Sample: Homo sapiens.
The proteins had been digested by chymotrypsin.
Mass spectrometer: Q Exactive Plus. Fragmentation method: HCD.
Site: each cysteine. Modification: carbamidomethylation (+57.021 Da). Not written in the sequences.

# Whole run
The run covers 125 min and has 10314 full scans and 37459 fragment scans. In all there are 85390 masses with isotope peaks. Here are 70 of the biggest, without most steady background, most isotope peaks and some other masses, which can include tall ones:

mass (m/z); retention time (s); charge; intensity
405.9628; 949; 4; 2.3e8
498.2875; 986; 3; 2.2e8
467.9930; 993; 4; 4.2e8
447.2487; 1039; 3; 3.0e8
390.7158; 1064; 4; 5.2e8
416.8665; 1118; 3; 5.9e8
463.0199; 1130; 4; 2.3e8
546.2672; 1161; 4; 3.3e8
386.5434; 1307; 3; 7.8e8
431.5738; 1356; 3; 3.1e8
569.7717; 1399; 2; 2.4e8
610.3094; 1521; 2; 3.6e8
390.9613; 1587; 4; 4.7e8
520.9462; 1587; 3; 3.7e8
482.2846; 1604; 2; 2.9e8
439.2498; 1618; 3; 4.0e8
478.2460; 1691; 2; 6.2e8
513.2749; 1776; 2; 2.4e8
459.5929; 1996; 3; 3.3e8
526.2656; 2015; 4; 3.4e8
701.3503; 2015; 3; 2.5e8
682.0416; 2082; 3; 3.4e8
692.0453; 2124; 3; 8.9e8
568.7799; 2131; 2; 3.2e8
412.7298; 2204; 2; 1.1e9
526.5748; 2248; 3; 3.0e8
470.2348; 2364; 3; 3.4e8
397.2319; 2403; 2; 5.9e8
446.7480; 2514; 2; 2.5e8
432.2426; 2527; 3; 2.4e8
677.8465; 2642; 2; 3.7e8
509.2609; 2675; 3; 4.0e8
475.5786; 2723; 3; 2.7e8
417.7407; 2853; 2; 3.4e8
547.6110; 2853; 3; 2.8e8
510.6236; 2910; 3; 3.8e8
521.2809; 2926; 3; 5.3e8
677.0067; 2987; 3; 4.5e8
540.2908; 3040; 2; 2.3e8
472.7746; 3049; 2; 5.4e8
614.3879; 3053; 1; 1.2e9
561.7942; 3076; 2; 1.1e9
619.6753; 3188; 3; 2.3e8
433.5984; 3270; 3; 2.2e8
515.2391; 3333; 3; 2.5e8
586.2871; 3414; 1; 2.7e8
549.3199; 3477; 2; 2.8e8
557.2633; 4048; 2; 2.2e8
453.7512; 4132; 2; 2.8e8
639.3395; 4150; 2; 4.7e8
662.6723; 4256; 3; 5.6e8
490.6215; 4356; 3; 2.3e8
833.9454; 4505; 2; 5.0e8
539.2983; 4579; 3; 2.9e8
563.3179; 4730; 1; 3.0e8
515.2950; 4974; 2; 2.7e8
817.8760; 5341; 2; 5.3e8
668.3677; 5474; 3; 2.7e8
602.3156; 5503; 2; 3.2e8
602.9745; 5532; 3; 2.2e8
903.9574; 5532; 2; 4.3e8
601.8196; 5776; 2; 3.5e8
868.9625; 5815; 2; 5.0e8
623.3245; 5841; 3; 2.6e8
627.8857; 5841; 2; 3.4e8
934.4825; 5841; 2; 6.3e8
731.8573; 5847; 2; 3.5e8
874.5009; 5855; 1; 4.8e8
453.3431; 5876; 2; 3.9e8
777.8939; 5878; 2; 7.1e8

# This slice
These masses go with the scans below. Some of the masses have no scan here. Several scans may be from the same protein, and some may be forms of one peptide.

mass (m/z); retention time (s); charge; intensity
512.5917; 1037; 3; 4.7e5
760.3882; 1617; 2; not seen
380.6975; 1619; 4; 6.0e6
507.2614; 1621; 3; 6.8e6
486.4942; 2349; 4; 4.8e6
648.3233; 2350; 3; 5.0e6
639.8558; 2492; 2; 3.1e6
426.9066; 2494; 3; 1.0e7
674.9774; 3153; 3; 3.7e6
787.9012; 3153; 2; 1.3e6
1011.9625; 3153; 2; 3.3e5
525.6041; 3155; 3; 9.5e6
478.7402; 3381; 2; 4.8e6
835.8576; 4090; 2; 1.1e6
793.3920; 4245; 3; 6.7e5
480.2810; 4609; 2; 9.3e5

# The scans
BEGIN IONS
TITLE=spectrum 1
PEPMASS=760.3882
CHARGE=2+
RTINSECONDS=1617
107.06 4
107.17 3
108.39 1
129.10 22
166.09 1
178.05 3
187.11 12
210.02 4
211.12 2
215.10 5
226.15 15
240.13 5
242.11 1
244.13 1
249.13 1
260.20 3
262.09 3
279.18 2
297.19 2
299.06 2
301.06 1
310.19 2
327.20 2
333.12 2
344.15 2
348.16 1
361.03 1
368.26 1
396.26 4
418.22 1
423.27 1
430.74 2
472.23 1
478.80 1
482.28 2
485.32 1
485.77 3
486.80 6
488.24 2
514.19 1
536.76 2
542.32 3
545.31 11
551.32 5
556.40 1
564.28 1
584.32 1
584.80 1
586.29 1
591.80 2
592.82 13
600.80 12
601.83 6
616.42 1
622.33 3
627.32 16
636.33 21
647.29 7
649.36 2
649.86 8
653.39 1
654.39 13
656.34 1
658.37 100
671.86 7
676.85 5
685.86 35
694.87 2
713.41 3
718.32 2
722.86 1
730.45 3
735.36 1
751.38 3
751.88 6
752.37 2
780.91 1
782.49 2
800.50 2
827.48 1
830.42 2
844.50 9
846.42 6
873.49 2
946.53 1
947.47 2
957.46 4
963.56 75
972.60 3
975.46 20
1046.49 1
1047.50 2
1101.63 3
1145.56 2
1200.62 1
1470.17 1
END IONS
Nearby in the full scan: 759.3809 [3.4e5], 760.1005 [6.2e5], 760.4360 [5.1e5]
Peptide matches:
  FNRNDAKEPKAVM (confidence 99%)
Protein: Arf-GAP with dual PH domain-containing protein 1 (ADAP1, O75689)
Peak labels:
  249.13 y2
  297.19 internal PKA
  396.26 internal PKAV
  418.22 b3
  488.24 b8++
  536.76 b9++
  545.31 y5
  591.80 b10-H2O++
  600.80 b10++
  627.32 b11-H2O++
  636.33 b11++
  647.29 b5
  656.34 y6-H2O
  676.85 b12-H2O++
  685.86 b12++
  718.32 b6
  751.38 precursor-H2O++
  751.88 precursor-NH3++
  846.42 b7
  873.49 y8
  947.47 a8
  957.46 b8-H2O
  975.46 b8
  1200.62 b10

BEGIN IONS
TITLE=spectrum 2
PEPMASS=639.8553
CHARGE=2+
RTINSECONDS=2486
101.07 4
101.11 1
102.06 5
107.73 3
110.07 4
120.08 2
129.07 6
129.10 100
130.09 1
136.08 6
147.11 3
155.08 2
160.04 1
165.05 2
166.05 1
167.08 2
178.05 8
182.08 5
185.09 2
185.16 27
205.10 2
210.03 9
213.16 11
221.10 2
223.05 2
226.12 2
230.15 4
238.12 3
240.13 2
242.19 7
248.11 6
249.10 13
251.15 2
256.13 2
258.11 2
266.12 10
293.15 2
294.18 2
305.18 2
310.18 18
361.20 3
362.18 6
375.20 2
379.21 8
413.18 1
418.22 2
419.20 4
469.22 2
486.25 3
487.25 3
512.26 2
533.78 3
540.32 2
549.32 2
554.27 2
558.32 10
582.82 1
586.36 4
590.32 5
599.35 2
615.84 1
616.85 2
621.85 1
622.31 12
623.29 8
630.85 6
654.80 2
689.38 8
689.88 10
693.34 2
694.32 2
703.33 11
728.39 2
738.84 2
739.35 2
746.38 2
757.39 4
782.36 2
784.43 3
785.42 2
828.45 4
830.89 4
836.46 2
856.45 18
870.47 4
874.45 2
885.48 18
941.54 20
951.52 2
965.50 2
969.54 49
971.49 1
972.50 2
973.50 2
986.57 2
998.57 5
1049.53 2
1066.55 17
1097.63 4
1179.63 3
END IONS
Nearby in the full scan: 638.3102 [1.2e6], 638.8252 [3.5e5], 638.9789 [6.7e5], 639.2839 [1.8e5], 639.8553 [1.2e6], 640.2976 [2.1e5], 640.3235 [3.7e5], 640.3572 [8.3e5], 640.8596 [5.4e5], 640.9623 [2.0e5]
Peptide matches:
  VLTEREGALKY (confidence 99%)
Protein: Arf-GAP with dual PH domain-containing protein 1 (ADAP1, O75689)
Peak labels:
  101.11 Imm-K
  102.06 Imm-E
  136.08 Imm-Y
  182.08 y1
  185.16 a2
  213.16 b2
  258.11 internal EGA
  293.15 y2-NH3
  310.18 y2
  533.78 y9++
  540.32 b10-H2O++
  549.32 b10++
  590.32 y10++
  599.35 b5
  630.85 precursor-H2O++
  728.39 b6
  785.42 b7
  828.45 a8
  836.46 y7
  856.45 b8
  941.54 a9
  951.52 b9-H2O
  965.50 y8
  969.54 b9
  1049.53 y9-NH3
  1066.55 y9
  1097.63 b10
  1179.63 y10

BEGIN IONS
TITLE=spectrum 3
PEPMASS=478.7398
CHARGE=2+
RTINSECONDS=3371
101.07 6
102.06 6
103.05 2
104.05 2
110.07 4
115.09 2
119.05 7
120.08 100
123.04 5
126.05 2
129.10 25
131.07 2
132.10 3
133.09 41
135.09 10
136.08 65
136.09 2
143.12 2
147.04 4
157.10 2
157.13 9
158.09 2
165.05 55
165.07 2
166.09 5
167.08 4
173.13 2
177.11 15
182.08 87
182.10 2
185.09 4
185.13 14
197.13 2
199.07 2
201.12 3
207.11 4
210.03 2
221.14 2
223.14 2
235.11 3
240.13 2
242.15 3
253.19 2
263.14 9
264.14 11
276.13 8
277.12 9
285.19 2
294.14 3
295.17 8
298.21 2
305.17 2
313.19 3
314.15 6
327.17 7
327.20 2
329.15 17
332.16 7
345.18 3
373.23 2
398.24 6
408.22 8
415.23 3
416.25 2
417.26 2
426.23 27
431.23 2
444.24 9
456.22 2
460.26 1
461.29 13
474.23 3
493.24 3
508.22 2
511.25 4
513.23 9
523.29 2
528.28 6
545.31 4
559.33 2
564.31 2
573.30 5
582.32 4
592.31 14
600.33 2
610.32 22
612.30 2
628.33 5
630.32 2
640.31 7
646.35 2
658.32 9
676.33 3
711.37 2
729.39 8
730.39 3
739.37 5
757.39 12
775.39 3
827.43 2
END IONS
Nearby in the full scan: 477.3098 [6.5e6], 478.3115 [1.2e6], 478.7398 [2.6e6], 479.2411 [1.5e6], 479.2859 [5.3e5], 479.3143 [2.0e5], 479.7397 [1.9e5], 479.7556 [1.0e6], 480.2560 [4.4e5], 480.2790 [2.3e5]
Peptide matches:
  ESKVPSFY (confidence 95%)
Protein: Arf-GAP with dual PH domain-containing protein 1 (ADAP1, O75689)
Peak labels:
  102.06 a1
  120.08 Imm-F
  136.08 Imm-Y
  157.10 internal PS-CO
  167.08 internal PS-H2O
  182.08 y1
  185.09 internal PS
  197.13 internal VP
  199.07 b2-H2O
  207.11 internal SF-CO
  235.11 internal SF
  314.15 internal PSF-H2O
  327.17 b3-H2O
  329.15 y2
  332.16 internal PSF
  345.18 b3
  416.25 a4
  426.23 b4-H2O
  431.23 internal VPSF
  444.24 b4
  513.23 y4
  523.29 b5-H2O
  600.33 a6
  610.32 b6-H2O
  612.30 y5
  628.33 b6
  757.39 b7-H2O
  775.39 b7
  827.43 y7

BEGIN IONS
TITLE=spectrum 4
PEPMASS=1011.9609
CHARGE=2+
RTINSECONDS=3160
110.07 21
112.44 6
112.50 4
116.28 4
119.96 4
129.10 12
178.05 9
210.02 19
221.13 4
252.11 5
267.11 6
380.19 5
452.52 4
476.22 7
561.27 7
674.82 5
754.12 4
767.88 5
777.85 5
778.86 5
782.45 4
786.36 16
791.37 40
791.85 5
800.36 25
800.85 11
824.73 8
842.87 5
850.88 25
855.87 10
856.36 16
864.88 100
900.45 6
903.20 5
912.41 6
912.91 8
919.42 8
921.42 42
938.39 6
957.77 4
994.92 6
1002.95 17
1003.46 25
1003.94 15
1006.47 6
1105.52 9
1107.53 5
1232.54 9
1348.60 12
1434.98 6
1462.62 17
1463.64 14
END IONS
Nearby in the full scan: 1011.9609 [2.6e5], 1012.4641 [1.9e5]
Peptide matches:
  TMSRSLDGASVNENHEIY (confidence 99%)
Protein: Isoform 4 of Band 4.1-like protein 3 (EPB41L3, Q9Y2J2-4) (or a close relative)
Peak labels:
  110.07 Imm-H
  252.11 internal NH
  267.11 internal HE
  380.19 internal HEI
  476.22 b4
  561.27 y4
  674.82 b13++
  791.37 b7
  791.85 b15-NH3++
  800.36 b15++
  855.87 b16-H2O++
  856.36 b16-NH3++
  864.88 b16++
  912.41 b17-H2O++
  912.91 b17-NH3++
  919.42 b9
  921.42 b17++
  1002.95 precursor-H2O++
  1003.46 precursor-NH3++
  1006.47 b10
  1105.52 b11
  1232.54 y11
  1348.60 b13

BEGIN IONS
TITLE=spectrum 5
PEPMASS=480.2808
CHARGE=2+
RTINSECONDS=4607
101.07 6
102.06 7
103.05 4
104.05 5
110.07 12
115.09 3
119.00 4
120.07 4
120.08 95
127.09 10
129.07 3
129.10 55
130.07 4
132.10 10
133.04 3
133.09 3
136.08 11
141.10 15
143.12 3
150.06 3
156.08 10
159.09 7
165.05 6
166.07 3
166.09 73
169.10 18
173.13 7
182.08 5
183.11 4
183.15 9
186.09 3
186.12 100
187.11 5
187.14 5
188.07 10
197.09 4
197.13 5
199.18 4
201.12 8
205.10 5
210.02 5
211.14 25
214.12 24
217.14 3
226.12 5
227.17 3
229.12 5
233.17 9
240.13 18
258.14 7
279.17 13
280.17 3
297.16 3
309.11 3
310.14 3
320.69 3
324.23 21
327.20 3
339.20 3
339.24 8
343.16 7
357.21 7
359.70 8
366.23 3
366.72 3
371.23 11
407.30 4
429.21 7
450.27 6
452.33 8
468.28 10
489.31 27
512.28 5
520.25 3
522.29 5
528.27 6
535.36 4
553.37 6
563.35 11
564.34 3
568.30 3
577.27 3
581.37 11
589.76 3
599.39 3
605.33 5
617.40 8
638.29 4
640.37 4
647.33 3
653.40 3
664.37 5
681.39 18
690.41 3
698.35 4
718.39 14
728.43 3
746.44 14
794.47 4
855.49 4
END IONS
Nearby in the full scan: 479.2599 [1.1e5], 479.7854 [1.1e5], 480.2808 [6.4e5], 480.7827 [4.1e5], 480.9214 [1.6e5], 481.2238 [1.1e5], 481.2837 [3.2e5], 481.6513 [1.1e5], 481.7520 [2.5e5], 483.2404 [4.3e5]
Peptide matches:
  NVEKPLIF (confidence 99%)
Protein: Proline dehydrogenase 1, mitochondrial (PRODH, O43272)
Peak labels:
  102.06 Imm-E
  120.08 Imm-F
  166.09 y1
  183.15 internal PL-CO
  186.12 a2
  197.09 b2-NH3
  199.18 internal LI-CO
  201.12 internal VE-CO
  211.14 internal PL
  214.12 b2
  227.17 internal LI
  229.12 internal VE
  240.13 internal EK-H2O
  258.14 internal EK
  279.17 y2
  324.23 internal PLI
  339.20 internal VEK-H2O
  339.24 internal KPL
  343.16 b3
  357.21 internal VEK
  452.33 internal KPLI
  468.28 internal EKPL
  489.31 y4
  568.30 b5
  617.40 y5
  653.40 a6
  664.37 b6-NH3
  681.39 b6
  728.43 y6-H2O
  746.44 y6
  794.47 b7

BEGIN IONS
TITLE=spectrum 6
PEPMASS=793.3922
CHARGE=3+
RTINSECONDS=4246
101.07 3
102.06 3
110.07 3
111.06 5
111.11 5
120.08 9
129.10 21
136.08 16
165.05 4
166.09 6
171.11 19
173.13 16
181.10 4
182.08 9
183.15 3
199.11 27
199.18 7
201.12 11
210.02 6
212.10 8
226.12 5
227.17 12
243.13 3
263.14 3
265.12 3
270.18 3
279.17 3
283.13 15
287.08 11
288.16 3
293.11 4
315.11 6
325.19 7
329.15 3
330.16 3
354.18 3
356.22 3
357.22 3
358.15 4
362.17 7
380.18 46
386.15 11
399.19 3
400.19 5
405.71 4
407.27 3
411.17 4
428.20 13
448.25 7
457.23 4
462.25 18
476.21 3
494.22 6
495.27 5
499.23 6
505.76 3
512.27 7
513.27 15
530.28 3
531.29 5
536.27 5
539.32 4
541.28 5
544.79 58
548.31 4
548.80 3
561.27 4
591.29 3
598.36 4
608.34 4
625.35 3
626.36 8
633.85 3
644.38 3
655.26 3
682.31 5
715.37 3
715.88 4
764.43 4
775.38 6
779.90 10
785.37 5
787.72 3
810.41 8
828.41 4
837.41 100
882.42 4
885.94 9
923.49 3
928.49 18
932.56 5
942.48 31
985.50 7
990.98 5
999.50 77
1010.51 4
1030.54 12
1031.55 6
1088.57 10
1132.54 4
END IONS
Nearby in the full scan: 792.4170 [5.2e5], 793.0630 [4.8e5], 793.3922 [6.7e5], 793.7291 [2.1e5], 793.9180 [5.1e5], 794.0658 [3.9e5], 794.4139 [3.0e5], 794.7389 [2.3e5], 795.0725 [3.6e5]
Peptide matches:
  LAQERARAAEIGYEDPINPTY isolated at M+1 (confidence 90%)
Protein: Proline dehydrogenase 1, mitochondrial (PRODH, O43272)
Peak labels:
  101.07 Imm-Q
  102.06 Imm-E
  136.08 Imm-Y
  182.08 y1
  265.12 y2-H2O
  283.13 y2
  325.19 internal PIN
  362.17 y3-H2O
  380.18 y3
  476.21 y4-H2O
  494.22 y4
  548.80 b10++
  633.85 b12++
  715.37 b13++
  715.88 b13++ M+1
  779.90 b14++
  828.41 b15-H2O++
  837.41 b15++
  885.94 b16++
  942.48 b17++
  990.98 b18-NH3++
  999.50 b18++
  1132.54 y20++

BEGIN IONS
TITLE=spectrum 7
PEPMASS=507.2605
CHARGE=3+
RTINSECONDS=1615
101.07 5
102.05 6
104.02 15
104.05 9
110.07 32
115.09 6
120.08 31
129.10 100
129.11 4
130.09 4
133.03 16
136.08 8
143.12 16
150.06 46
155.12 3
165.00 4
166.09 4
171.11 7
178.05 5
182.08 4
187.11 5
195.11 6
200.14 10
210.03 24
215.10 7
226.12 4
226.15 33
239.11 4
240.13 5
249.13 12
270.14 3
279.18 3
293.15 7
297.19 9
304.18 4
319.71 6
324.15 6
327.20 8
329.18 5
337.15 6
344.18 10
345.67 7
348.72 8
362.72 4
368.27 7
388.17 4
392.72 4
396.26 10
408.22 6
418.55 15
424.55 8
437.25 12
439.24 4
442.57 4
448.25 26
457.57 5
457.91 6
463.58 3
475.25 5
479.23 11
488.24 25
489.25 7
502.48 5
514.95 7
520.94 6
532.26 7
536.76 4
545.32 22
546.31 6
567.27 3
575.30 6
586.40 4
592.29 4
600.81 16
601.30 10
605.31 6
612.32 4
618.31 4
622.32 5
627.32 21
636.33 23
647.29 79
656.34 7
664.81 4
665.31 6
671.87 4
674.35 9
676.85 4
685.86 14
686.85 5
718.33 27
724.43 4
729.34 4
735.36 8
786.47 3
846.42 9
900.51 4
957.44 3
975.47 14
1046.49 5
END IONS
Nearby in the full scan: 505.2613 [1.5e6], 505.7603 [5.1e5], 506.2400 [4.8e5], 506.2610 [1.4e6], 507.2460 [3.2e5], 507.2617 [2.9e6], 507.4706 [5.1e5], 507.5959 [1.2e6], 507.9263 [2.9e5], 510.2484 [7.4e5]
Same neutral mass as scan 1, in a different charge state and at about the same time. Shared peaks include scan 1's b8, b8++, b9++, b10++, b11++, b12++, y2 and y5.
Peptide matches:
  FNRNDAKEPKAVM (confidence 99%)
Protein: Arf-GAP with dual PH domain-containing protein 1 (ADAP1, O75689)
Peak labels:
  102.05 Imm-E
  104.05 Imm-M
  120.08 Imm-F
  129.11 Imm-R
  143.12 internal AV-CO
  150.06 y1
  171.11 internal AV
  200.14 internal AK
  226.15 internal PK
  249.13 y2
  297.19 internal PKA
  324.15 b5++
  329.18 internal AKE
  396.26 internal PKAV
  437.25 y8++
  479.23 b8-H2O++
  488.24 b8++
  536.76 b9++
  545.32 y5
  592.29 b10-NH3++
  600.81 b10++
  627.32 b11-H2O++
  636.33 b11++
  647.29 b5
  656.34 y6-H2O
  674.35 y6
  676.85 b12-H2O++
  685.86 b12++
  686.85 y12++
  718.33 b6
  846.42 b7
  975.47 b8

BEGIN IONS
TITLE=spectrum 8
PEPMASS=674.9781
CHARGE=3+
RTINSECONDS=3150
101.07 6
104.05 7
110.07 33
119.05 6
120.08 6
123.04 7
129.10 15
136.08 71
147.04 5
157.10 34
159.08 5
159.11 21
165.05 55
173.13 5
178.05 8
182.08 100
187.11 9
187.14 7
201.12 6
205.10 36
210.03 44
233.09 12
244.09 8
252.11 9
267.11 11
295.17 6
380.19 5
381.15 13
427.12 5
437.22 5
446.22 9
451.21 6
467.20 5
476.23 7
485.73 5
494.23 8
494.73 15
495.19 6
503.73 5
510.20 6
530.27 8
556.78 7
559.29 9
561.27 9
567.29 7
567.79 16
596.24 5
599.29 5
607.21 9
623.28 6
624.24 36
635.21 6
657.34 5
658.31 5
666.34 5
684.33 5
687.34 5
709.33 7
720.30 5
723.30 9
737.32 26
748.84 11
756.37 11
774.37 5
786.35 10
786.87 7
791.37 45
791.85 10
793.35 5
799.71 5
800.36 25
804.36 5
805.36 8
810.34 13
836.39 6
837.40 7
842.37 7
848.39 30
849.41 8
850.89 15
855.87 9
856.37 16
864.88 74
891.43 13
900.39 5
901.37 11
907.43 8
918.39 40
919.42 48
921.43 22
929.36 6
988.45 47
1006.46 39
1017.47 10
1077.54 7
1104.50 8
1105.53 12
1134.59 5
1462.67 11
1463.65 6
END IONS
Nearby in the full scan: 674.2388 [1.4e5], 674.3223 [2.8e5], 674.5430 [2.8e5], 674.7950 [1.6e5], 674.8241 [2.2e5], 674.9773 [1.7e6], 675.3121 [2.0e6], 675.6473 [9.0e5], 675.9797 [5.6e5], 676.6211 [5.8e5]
Same neutral mass as scan 4, in a different charge state and at about the same time. Shared peaks include that scan's b7, b9, b10, b11, b15++, b16++, b17++ and y4.
Peptide matches:
  TMSRSLDGASVNENHEIY (confidence 99%)
Protein: Isoform 4 of Band 4.1-like protein 3 (EPB41L3, Q9Y2J2-4) (or a close relative)
Peak labels:
  104.05 Imm-M
  110.07 Imm-H
  136.08 Imm-Y
  159.08 internal AS
  159.11 internal SV-CO
  173.13 internal SL-CO
  182.08 y1
  187.11 internal SV
  201.12 internal SL
  205.10 a2
  233.09 b2
  244.09 internal NE
  252.11 internal NH
  267.11 internal HE
  295.17 y2
  380.19 internal HEI
  381.15 internal ENH
  451.21 b9-H2O++
  476.23 b4
  494.23 internal NHEI
  494.73 b10-H2O++
  495.19 internal NENH
  503.73 b10++
  510.20 internal ENHE
  561.27 y4
  791.37 b7
  791.85 b15-NH3++
  800.36 b15++
  804.36 y6
  848.39 b8
  855.87 b16-H2O++
  856.37 b16-NH3++
  864.88 b16++
  891.43 a9
  900.39 y7-H2O
  901.37 y7-NH3
  918.39 y7
  919.42 b9
  921.43 b17++
  988.45 b10-H2O
  1006.46 b10
  1017.47 y8
  1077.54 a11
  1104.50 y9
  1105.53 b11
  1462.67 b14

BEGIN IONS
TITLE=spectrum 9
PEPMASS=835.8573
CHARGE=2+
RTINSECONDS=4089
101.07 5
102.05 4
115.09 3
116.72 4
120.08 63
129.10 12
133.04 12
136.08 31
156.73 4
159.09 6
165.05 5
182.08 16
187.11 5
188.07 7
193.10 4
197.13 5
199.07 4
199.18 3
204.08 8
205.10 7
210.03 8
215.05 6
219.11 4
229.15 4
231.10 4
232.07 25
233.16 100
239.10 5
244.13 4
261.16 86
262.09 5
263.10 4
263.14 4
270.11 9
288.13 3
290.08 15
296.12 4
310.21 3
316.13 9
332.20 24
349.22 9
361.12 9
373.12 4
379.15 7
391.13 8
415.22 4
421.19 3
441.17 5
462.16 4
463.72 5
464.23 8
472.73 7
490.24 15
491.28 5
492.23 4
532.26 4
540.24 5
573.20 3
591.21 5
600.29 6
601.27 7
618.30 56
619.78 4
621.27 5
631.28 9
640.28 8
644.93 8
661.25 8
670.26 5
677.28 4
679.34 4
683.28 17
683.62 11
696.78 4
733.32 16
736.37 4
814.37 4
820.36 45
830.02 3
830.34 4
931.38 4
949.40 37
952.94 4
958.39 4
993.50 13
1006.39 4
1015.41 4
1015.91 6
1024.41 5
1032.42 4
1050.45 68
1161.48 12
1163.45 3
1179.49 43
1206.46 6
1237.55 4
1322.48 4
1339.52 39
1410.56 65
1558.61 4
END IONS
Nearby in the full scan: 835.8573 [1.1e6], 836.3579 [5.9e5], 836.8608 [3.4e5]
Peptide matches:
  LFACETESDQREW (confidence 99%)
Protein: Arf-GAP with dual PH domain-containing protein 1 (ADAP1, O75689)
Peak labels:
  101.07 Imm-Q
  102.05 Imm-E
  120.08 Imm-F
  133.04 Imm-C(cam)
  159.09 Imm-W
  204.08 internal AC-CO
  205.10 y1
  219.11 internal FA
  231.10 internal ET
  232.07 internal AC
  233.16 a2
  261.16 b2
  262.09 internal CE-CO
  290.08 internal CE
  316.13 y2-H2O
  332.20 b3
  361.12 internal ACE
  373.12 internal CET-H2O
  379.15 internal FAC
  391.13 internal CET
  462.16 internal ACET
  490.24 y3
  492.23 b4
  600.29 y4-H2O
  601.27 y4-NH3
  618.30 y4
  621.27 b5
  661.25 y10-H2O++
  670.26 y10++
  696.78 y11-H2O++
  733.32 y5
  820.36 y6
  931.38 y7-H2O
  949.40 y7
  1050.45 y8
  1161.48 y9-H2O
  1179.49 y9
  1339.52 y10
  1410.56 y11

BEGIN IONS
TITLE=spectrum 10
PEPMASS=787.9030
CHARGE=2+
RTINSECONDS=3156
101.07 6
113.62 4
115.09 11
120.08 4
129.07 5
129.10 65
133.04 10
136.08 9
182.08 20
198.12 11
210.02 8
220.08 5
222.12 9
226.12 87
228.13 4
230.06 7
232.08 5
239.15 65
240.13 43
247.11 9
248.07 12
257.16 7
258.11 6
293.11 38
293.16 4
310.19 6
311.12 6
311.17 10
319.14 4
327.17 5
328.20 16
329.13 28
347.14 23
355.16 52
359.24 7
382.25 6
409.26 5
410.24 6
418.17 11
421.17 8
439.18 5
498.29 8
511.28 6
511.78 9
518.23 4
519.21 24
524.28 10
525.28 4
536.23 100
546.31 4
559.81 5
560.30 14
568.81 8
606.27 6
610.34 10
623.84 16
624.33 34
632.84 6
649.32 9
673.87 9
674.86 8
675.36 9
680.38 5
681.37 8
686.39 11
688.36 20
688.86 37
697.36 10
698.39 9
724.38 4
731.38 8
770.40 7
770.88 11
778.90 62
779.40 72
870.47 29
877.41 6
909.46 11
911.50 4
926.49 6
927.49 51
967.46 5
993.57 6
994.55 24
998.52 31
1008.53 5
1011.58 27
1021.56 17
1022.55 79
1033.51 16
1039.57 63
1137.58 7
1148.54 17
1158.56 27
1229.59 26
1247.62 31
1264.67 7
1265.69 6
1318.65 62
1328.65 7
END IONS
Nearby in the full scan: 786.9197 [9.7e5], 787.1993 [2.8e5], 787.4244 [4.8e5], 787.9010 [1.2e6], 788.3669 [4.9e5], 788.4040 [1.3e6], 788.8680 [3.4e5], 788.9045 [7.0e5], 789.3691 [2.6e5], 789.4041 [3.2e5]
Peptide matches:
  QKAVDRPMLPQEY (confidence 99%)
Protein: Arf-GAP with dual PH domain-containing protein 1 (ADAP1, O75689)
Peak labels:
  101.07 a1
  136.08 Imm-Y
  182.08 y1
  198.12 internal PQ-CO
  226.12 internal PQ
  239.15 b2-H2O
  240.13 b2-NH3
  257.16 b2
  258.11 internal QE
  293.11 y2-H2O
  310.19 b3-H2O
  311.12 y2
  311.17 b3-NH3
  328.20 b3
  355.16 internal PQE
  409.26 b4-H2O
  410.24 b4-NH3
  421.17 y3-H2O
  439.18 y3
  498.29 internal RPML
  511.28 b9-H2O++
  511.78 b9-NH3++
  518.23 y4-H2O
  519.21 y4-NH3
  524.28 b5-H2O
  536.23 y4
  559.81 b10-H2O++
  560.30 b10-NH3++
  568.81 b10++
  623.84 b11-H2O++
  624.33 b11-NH3++
  632.84 b11++
  649.32 y5
  680.38 b6-H2O
  681.37 b6-NH3
  688.36 b12-H2O++
  688.86 b12-NH3++
  697.36 b12++
  698.39 b6
  778.90 precursor-H2O++
  779.40 precursor-NH3++
  877.41 y7
  909.46 b8-NH3
  926.49 b8
  1011.58 a9
  1021.56 b9-H2O
  1022.55 b9-NH3
  1033.51 y8
  1039.57 b9
  1148.54 y9
  1229.59 y10-H2O
  1247.62 y10
  1264.67 b11
  1318.65 y11

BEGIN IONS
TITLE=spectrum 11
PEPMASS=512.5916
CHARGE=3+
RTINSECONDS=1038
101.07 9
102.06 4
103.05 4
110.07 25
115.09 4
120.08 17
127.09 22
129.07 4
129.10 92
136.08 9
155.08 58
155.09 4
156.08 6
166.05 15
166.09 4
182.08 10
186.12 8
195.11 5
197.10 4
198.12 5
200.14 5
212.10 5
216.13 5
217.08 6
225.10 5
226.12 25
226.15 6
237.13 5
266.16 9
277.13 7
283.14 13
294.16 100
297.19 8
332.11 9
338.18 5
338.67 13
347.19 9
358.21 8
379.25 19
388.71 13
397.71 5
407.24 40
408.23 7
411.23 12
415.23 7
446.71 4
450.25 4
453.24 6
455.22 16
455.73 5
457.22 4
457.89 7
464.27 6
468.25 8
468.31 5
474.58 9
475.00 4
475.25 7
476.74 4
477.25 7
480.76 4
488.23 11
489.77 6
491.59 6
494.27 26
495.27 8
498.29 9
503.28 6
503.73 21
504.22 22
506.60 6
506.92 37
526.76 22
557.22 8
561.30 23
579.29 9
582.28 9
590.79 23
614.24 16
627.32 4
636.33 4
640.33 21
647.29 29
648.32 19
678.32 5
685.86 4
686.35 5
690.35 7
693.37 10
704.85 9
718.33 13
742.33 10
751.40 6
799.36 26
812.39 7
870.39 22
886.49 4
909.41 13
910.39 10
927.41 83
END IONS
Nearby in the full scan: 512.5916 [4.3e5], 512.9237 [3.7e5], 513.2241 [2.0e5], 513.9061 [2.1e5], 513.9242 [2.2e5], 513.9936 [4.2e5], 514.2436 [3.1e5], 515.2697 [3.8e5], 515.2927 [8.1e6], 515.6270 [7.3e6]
Compared with scan 1, the neutral mass is about 15.99 Da heavier. Recurring here: scan 1's b5, b6, b8++, b11++ and b12++. Shifted by that mass: scan 1's y5 to 561.30.
Peptide matches:
  FNRNDAKEPKAVM(ox) (confidence 90%)
Protein: Arf-GAP with dual PH domain-containing protein 1 (ADAP1, O75689)
Peak labels:
  102.06 Imm-E
  120.08 Imm-F
  166.05 y1
  488.23 b8++
  506.92 precursor-NH3+++
  561.30 y5
  627.32 b11-H2O++
  636.33 b11++
  647.29 b5
  685.86 b12++
  690.35 y6
  718.33 b6

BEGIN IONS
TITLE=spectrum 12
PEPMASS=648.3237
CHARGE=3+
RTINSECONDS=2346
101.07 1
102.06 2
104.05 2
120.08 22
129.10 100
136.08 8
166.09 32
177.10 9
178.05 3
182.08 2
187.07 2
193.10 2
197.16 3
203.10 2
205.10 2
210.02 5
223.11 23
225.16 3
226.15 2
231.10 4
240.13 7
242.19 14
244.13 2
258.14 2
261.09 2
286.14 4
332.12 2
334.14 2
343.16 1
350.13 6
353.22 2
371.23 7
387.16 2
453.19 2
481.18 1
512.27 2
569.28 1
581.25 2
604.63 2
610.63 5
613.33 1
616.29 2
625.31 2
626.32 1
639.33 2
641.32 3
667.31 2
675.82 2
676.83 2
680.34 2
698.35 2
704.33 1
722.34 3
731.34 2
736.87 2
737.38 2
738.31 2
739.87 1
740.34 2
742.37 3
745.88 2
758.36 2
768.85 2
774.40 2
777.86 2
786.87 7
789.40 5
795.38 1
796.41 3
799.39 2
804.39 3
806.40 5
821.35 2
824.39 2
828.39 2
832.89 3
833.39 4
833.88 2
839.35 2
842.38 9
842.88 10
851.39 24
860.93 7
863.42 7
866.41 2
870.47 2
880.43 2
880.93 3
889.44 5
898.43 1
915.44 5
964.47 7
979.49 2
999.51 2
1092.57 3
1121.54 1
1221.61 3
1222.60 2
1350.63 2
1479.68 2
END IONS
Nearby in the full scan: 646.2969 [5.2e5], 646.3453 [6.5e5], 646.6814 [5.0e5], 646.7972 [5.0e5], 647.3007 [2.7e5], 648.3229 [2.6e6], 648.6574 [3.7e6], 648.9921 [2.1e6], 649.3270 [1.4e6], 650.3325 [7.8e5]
Peptide matches:
  LKEGYMEKTGPKQTEGF (confidence 99%)
Protein: Arf-GAP with dual PH domain-containing protein 1 (ADAP1, O75689)
Peak labels:
  101.07 Imm-Q
  102.06 Imm-E
  104.05 Imm-M
  120.08 Imm-F
  136.08 Imm-Y
  166.09 y1
  187.07 internal EG
  203.10 internal TE-CO
  205.10 y2-H2O
  223.11 y2
  225.16 b2-NH3
  226.15 internal PK
  231.10 internal TE
  240.13 internal KE-H2O
  242.19 b2
  258.14 internal KE
  261.09 internal ME
  332.12 internal EGY-H2O
  334.14 y3-H2O
  350.13 internal EGY
  353.22 b3-H2O
  371.23 b3
  453.19 y4
  481.18 internal EGYM
  569.28 b10++
  581.25 y5
  610.63 y16+++
  641.32 internal PKQTEG
  676.83 y12++
  704.33 b6-H2O
  736.87 b13-H2O++
  737.38 b13-NH3++
  745.88 b13++
  758.36 y13++
  777.86 y14-H2O++
  786.87 y14++
  796.41 b14++
  806.40 y7
  833.39 b7-H2O
  842.38 y15-H2O++
  842.88 y15-NH3++
  851.39 b7
  860.93 b15++
  863.42 y8
  880.43 b16-H2O++
  880.93 b16-NH3++
  889.44 b16++
  915.44 y16++
  964.47 y9
  979.49 b8
  1092.57 y10
  1221.61 y11

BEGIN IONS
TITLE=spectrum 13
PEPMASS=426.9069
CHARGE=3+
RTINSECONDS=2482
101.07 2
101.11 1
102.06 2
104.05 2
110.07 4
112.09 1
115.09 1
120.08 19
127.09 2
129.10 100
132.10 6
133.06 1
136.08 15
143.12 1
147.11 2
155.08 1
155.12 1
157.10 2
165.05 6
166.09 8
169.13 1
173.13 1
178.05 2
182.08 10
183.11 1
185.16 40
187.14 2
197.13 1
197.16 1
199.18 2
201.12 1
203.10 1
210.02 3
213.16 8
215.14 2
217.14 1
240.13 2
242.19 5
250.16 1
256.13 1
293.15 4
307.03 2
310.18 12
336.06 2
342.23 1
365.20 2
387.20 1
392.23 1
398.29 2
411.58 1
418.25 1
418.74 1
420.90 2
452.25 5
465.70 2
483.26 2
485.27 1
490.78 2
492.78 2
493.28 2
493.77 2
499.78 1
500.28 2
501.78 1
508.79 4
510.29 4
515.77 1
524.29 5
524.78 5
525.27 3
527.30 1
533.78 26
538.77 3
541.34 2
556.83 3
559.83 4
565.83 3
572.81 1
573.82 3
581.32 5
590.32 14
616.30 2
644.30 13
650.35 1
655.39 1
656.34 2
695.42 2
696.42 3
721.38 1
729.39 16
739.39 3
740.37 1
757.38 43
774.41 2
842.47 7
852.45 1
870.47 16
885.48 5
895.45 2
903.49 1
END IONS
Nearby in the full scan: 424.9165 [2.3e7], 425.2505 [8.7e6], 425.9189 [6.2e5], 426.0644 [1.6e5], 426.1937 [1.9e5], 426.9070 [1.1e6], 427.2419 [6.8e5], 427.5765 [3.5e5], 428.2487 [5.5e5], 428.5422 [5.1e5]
Same neutral mass as scan 2, at another charge and at about the same time. Recurring here: scan 2's b2, y1, y2, y9++ and y10++.
Peptide matches:
  VLTEREGALKY (confidence 99%)
Protein: Arf-GAP with dual PH domain-containing protein 1 (ADAP1, O75689)
Peak labels:
  101.11 Imm-K
  102.06 Imm-E
  112.09 Imm-R-NH3
  136.08 Imm-Y
  182.08 y1
  185.16 a2
  213.16 b2
  293.15 y2-NH3
  310.18 y2
  387.20 internal TER
  418.74 y7++
  420.90 precursor-H2O+++
  483.26 y8++
  500.28 internal LTER
  533.78 y9++
  581.32 y10-H2O++
  590.32 y10++

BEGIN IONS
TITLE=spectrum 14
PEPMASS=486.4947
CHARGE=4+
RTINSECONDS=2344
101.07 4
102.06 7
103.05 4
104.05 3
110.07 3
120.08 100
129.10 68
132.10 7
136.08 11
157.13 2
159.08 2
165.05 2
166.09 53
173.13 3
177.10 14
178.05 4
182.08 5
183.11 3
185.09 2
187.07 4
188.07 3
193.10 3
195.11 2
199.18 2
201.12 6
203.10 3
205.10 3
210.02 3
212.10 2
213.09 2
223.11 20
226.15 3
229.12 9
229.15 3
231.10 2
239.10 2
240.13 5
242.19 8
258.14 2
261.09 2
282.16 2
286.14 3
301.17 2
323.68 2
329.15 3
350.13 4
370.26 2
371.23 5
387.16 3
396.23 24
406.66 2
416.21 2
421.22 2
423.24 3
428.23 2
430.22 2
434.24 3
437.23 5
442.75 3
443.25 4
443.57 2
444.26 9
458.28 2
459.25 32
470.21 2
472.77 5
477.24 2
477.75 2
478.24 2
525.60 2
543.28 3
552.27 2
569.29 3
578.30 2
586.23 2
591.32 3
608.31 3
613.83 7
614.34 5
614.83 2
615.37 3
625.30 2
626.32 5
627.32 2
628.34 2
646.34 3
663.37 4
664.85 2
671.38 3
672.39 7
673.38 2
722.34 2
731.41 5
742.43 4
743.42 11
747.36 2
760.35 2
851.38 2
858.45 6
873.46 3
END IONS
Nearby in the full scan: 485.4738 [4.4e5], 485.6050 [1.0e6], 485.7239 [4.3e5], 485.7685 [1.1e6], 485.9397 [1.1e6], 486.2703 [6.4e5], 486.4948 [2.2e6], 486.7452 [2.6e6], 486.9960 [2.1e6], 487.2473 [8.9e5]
Same neutral mass as scan 12, in a different charge state and at about the same time. Shared peaks include that scan's b2, b3, b7, b10++, y1 and y2.
Peptide matches:
  LKEGYMEKTGPKQTEGF (confidence 99%)
Protein: Arf-GAP with dual PH domain-containing protein 1 (ADAP1, O75689)
Peak labels:
  101.07 Imm-Q
  102.06 Imm-E
  104.05 Imm-M
  120.08 Imm-F
  136.08 Imm-Y
  166.09 y1
  205.10 y2-H2O
  223.11 y2
  242.19 b2
  350.13 internal EGY
  371.23 b3
  569.29 b10++
  591.32 b5
  722.34 b6
  851.38 b7

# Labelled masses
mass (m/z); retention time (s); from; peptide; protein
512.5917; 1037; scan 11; FNRNDAKEPKAVM(ox); ADAP1
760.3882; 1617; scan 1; FNRNDAKEPKAVM; ADAP1
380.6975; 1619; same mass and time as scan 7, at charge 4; FNRNDAKEPKAVM; ADAP1
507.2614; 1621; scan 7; FNRNDAKEPKAVM; ADAP1
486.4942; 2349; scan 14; LKEGYMEKTGPKQTEGF; ADAP1
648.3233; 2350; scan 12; LKEGYMEKTGPKQTEGF; ADAP1
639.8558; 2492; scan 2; VLTEREGALKY; ADAP1
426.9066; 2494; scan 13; VLTEREGALKY; ADAP1
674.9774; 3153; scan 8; TMSRSLDGASVNENHEIY; EPB41L3 (or a close relative)
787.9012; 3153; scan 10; QKAVDRPMLPQEY; ADAP1
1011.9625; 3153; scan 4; TMSRSLDGASVNENHEIY; EPB41L3 (or a close relative)
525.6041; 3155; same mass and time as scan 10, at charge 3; QKAVDRPMLPQEY; ADAP1
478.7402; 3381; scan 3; ESKVPSFY; ADAP1
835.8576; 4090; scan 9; LFACETESDQREW; ADAP1
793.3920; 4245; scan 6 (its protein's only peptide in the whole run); LAQERARAAEIGYEDPINPTY isolated at M+1; PRODH (rests on one peptide)
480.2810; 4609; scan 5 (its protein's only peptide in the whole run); NVEKPLIF; PRODH (rests on one peptide)

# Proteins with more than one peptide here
- Scans 1, 2, 3, 7, 9, 10, 11, 12, 13 and 14: 6 peptides of Arf-GAP with dual PH domain-containing protein 1 (ADAP1, O75689). These scans cover residues 86-93, 152-175, 254-270, 335-347 and 352-364 of its 374 residues.
- Scans 5 and 6: 2 peptides of Proline dehydrogenase 1, mitochondrial (PRODH, O43272). These scans cover residues 402-409 and 447-467 of its 600 residues.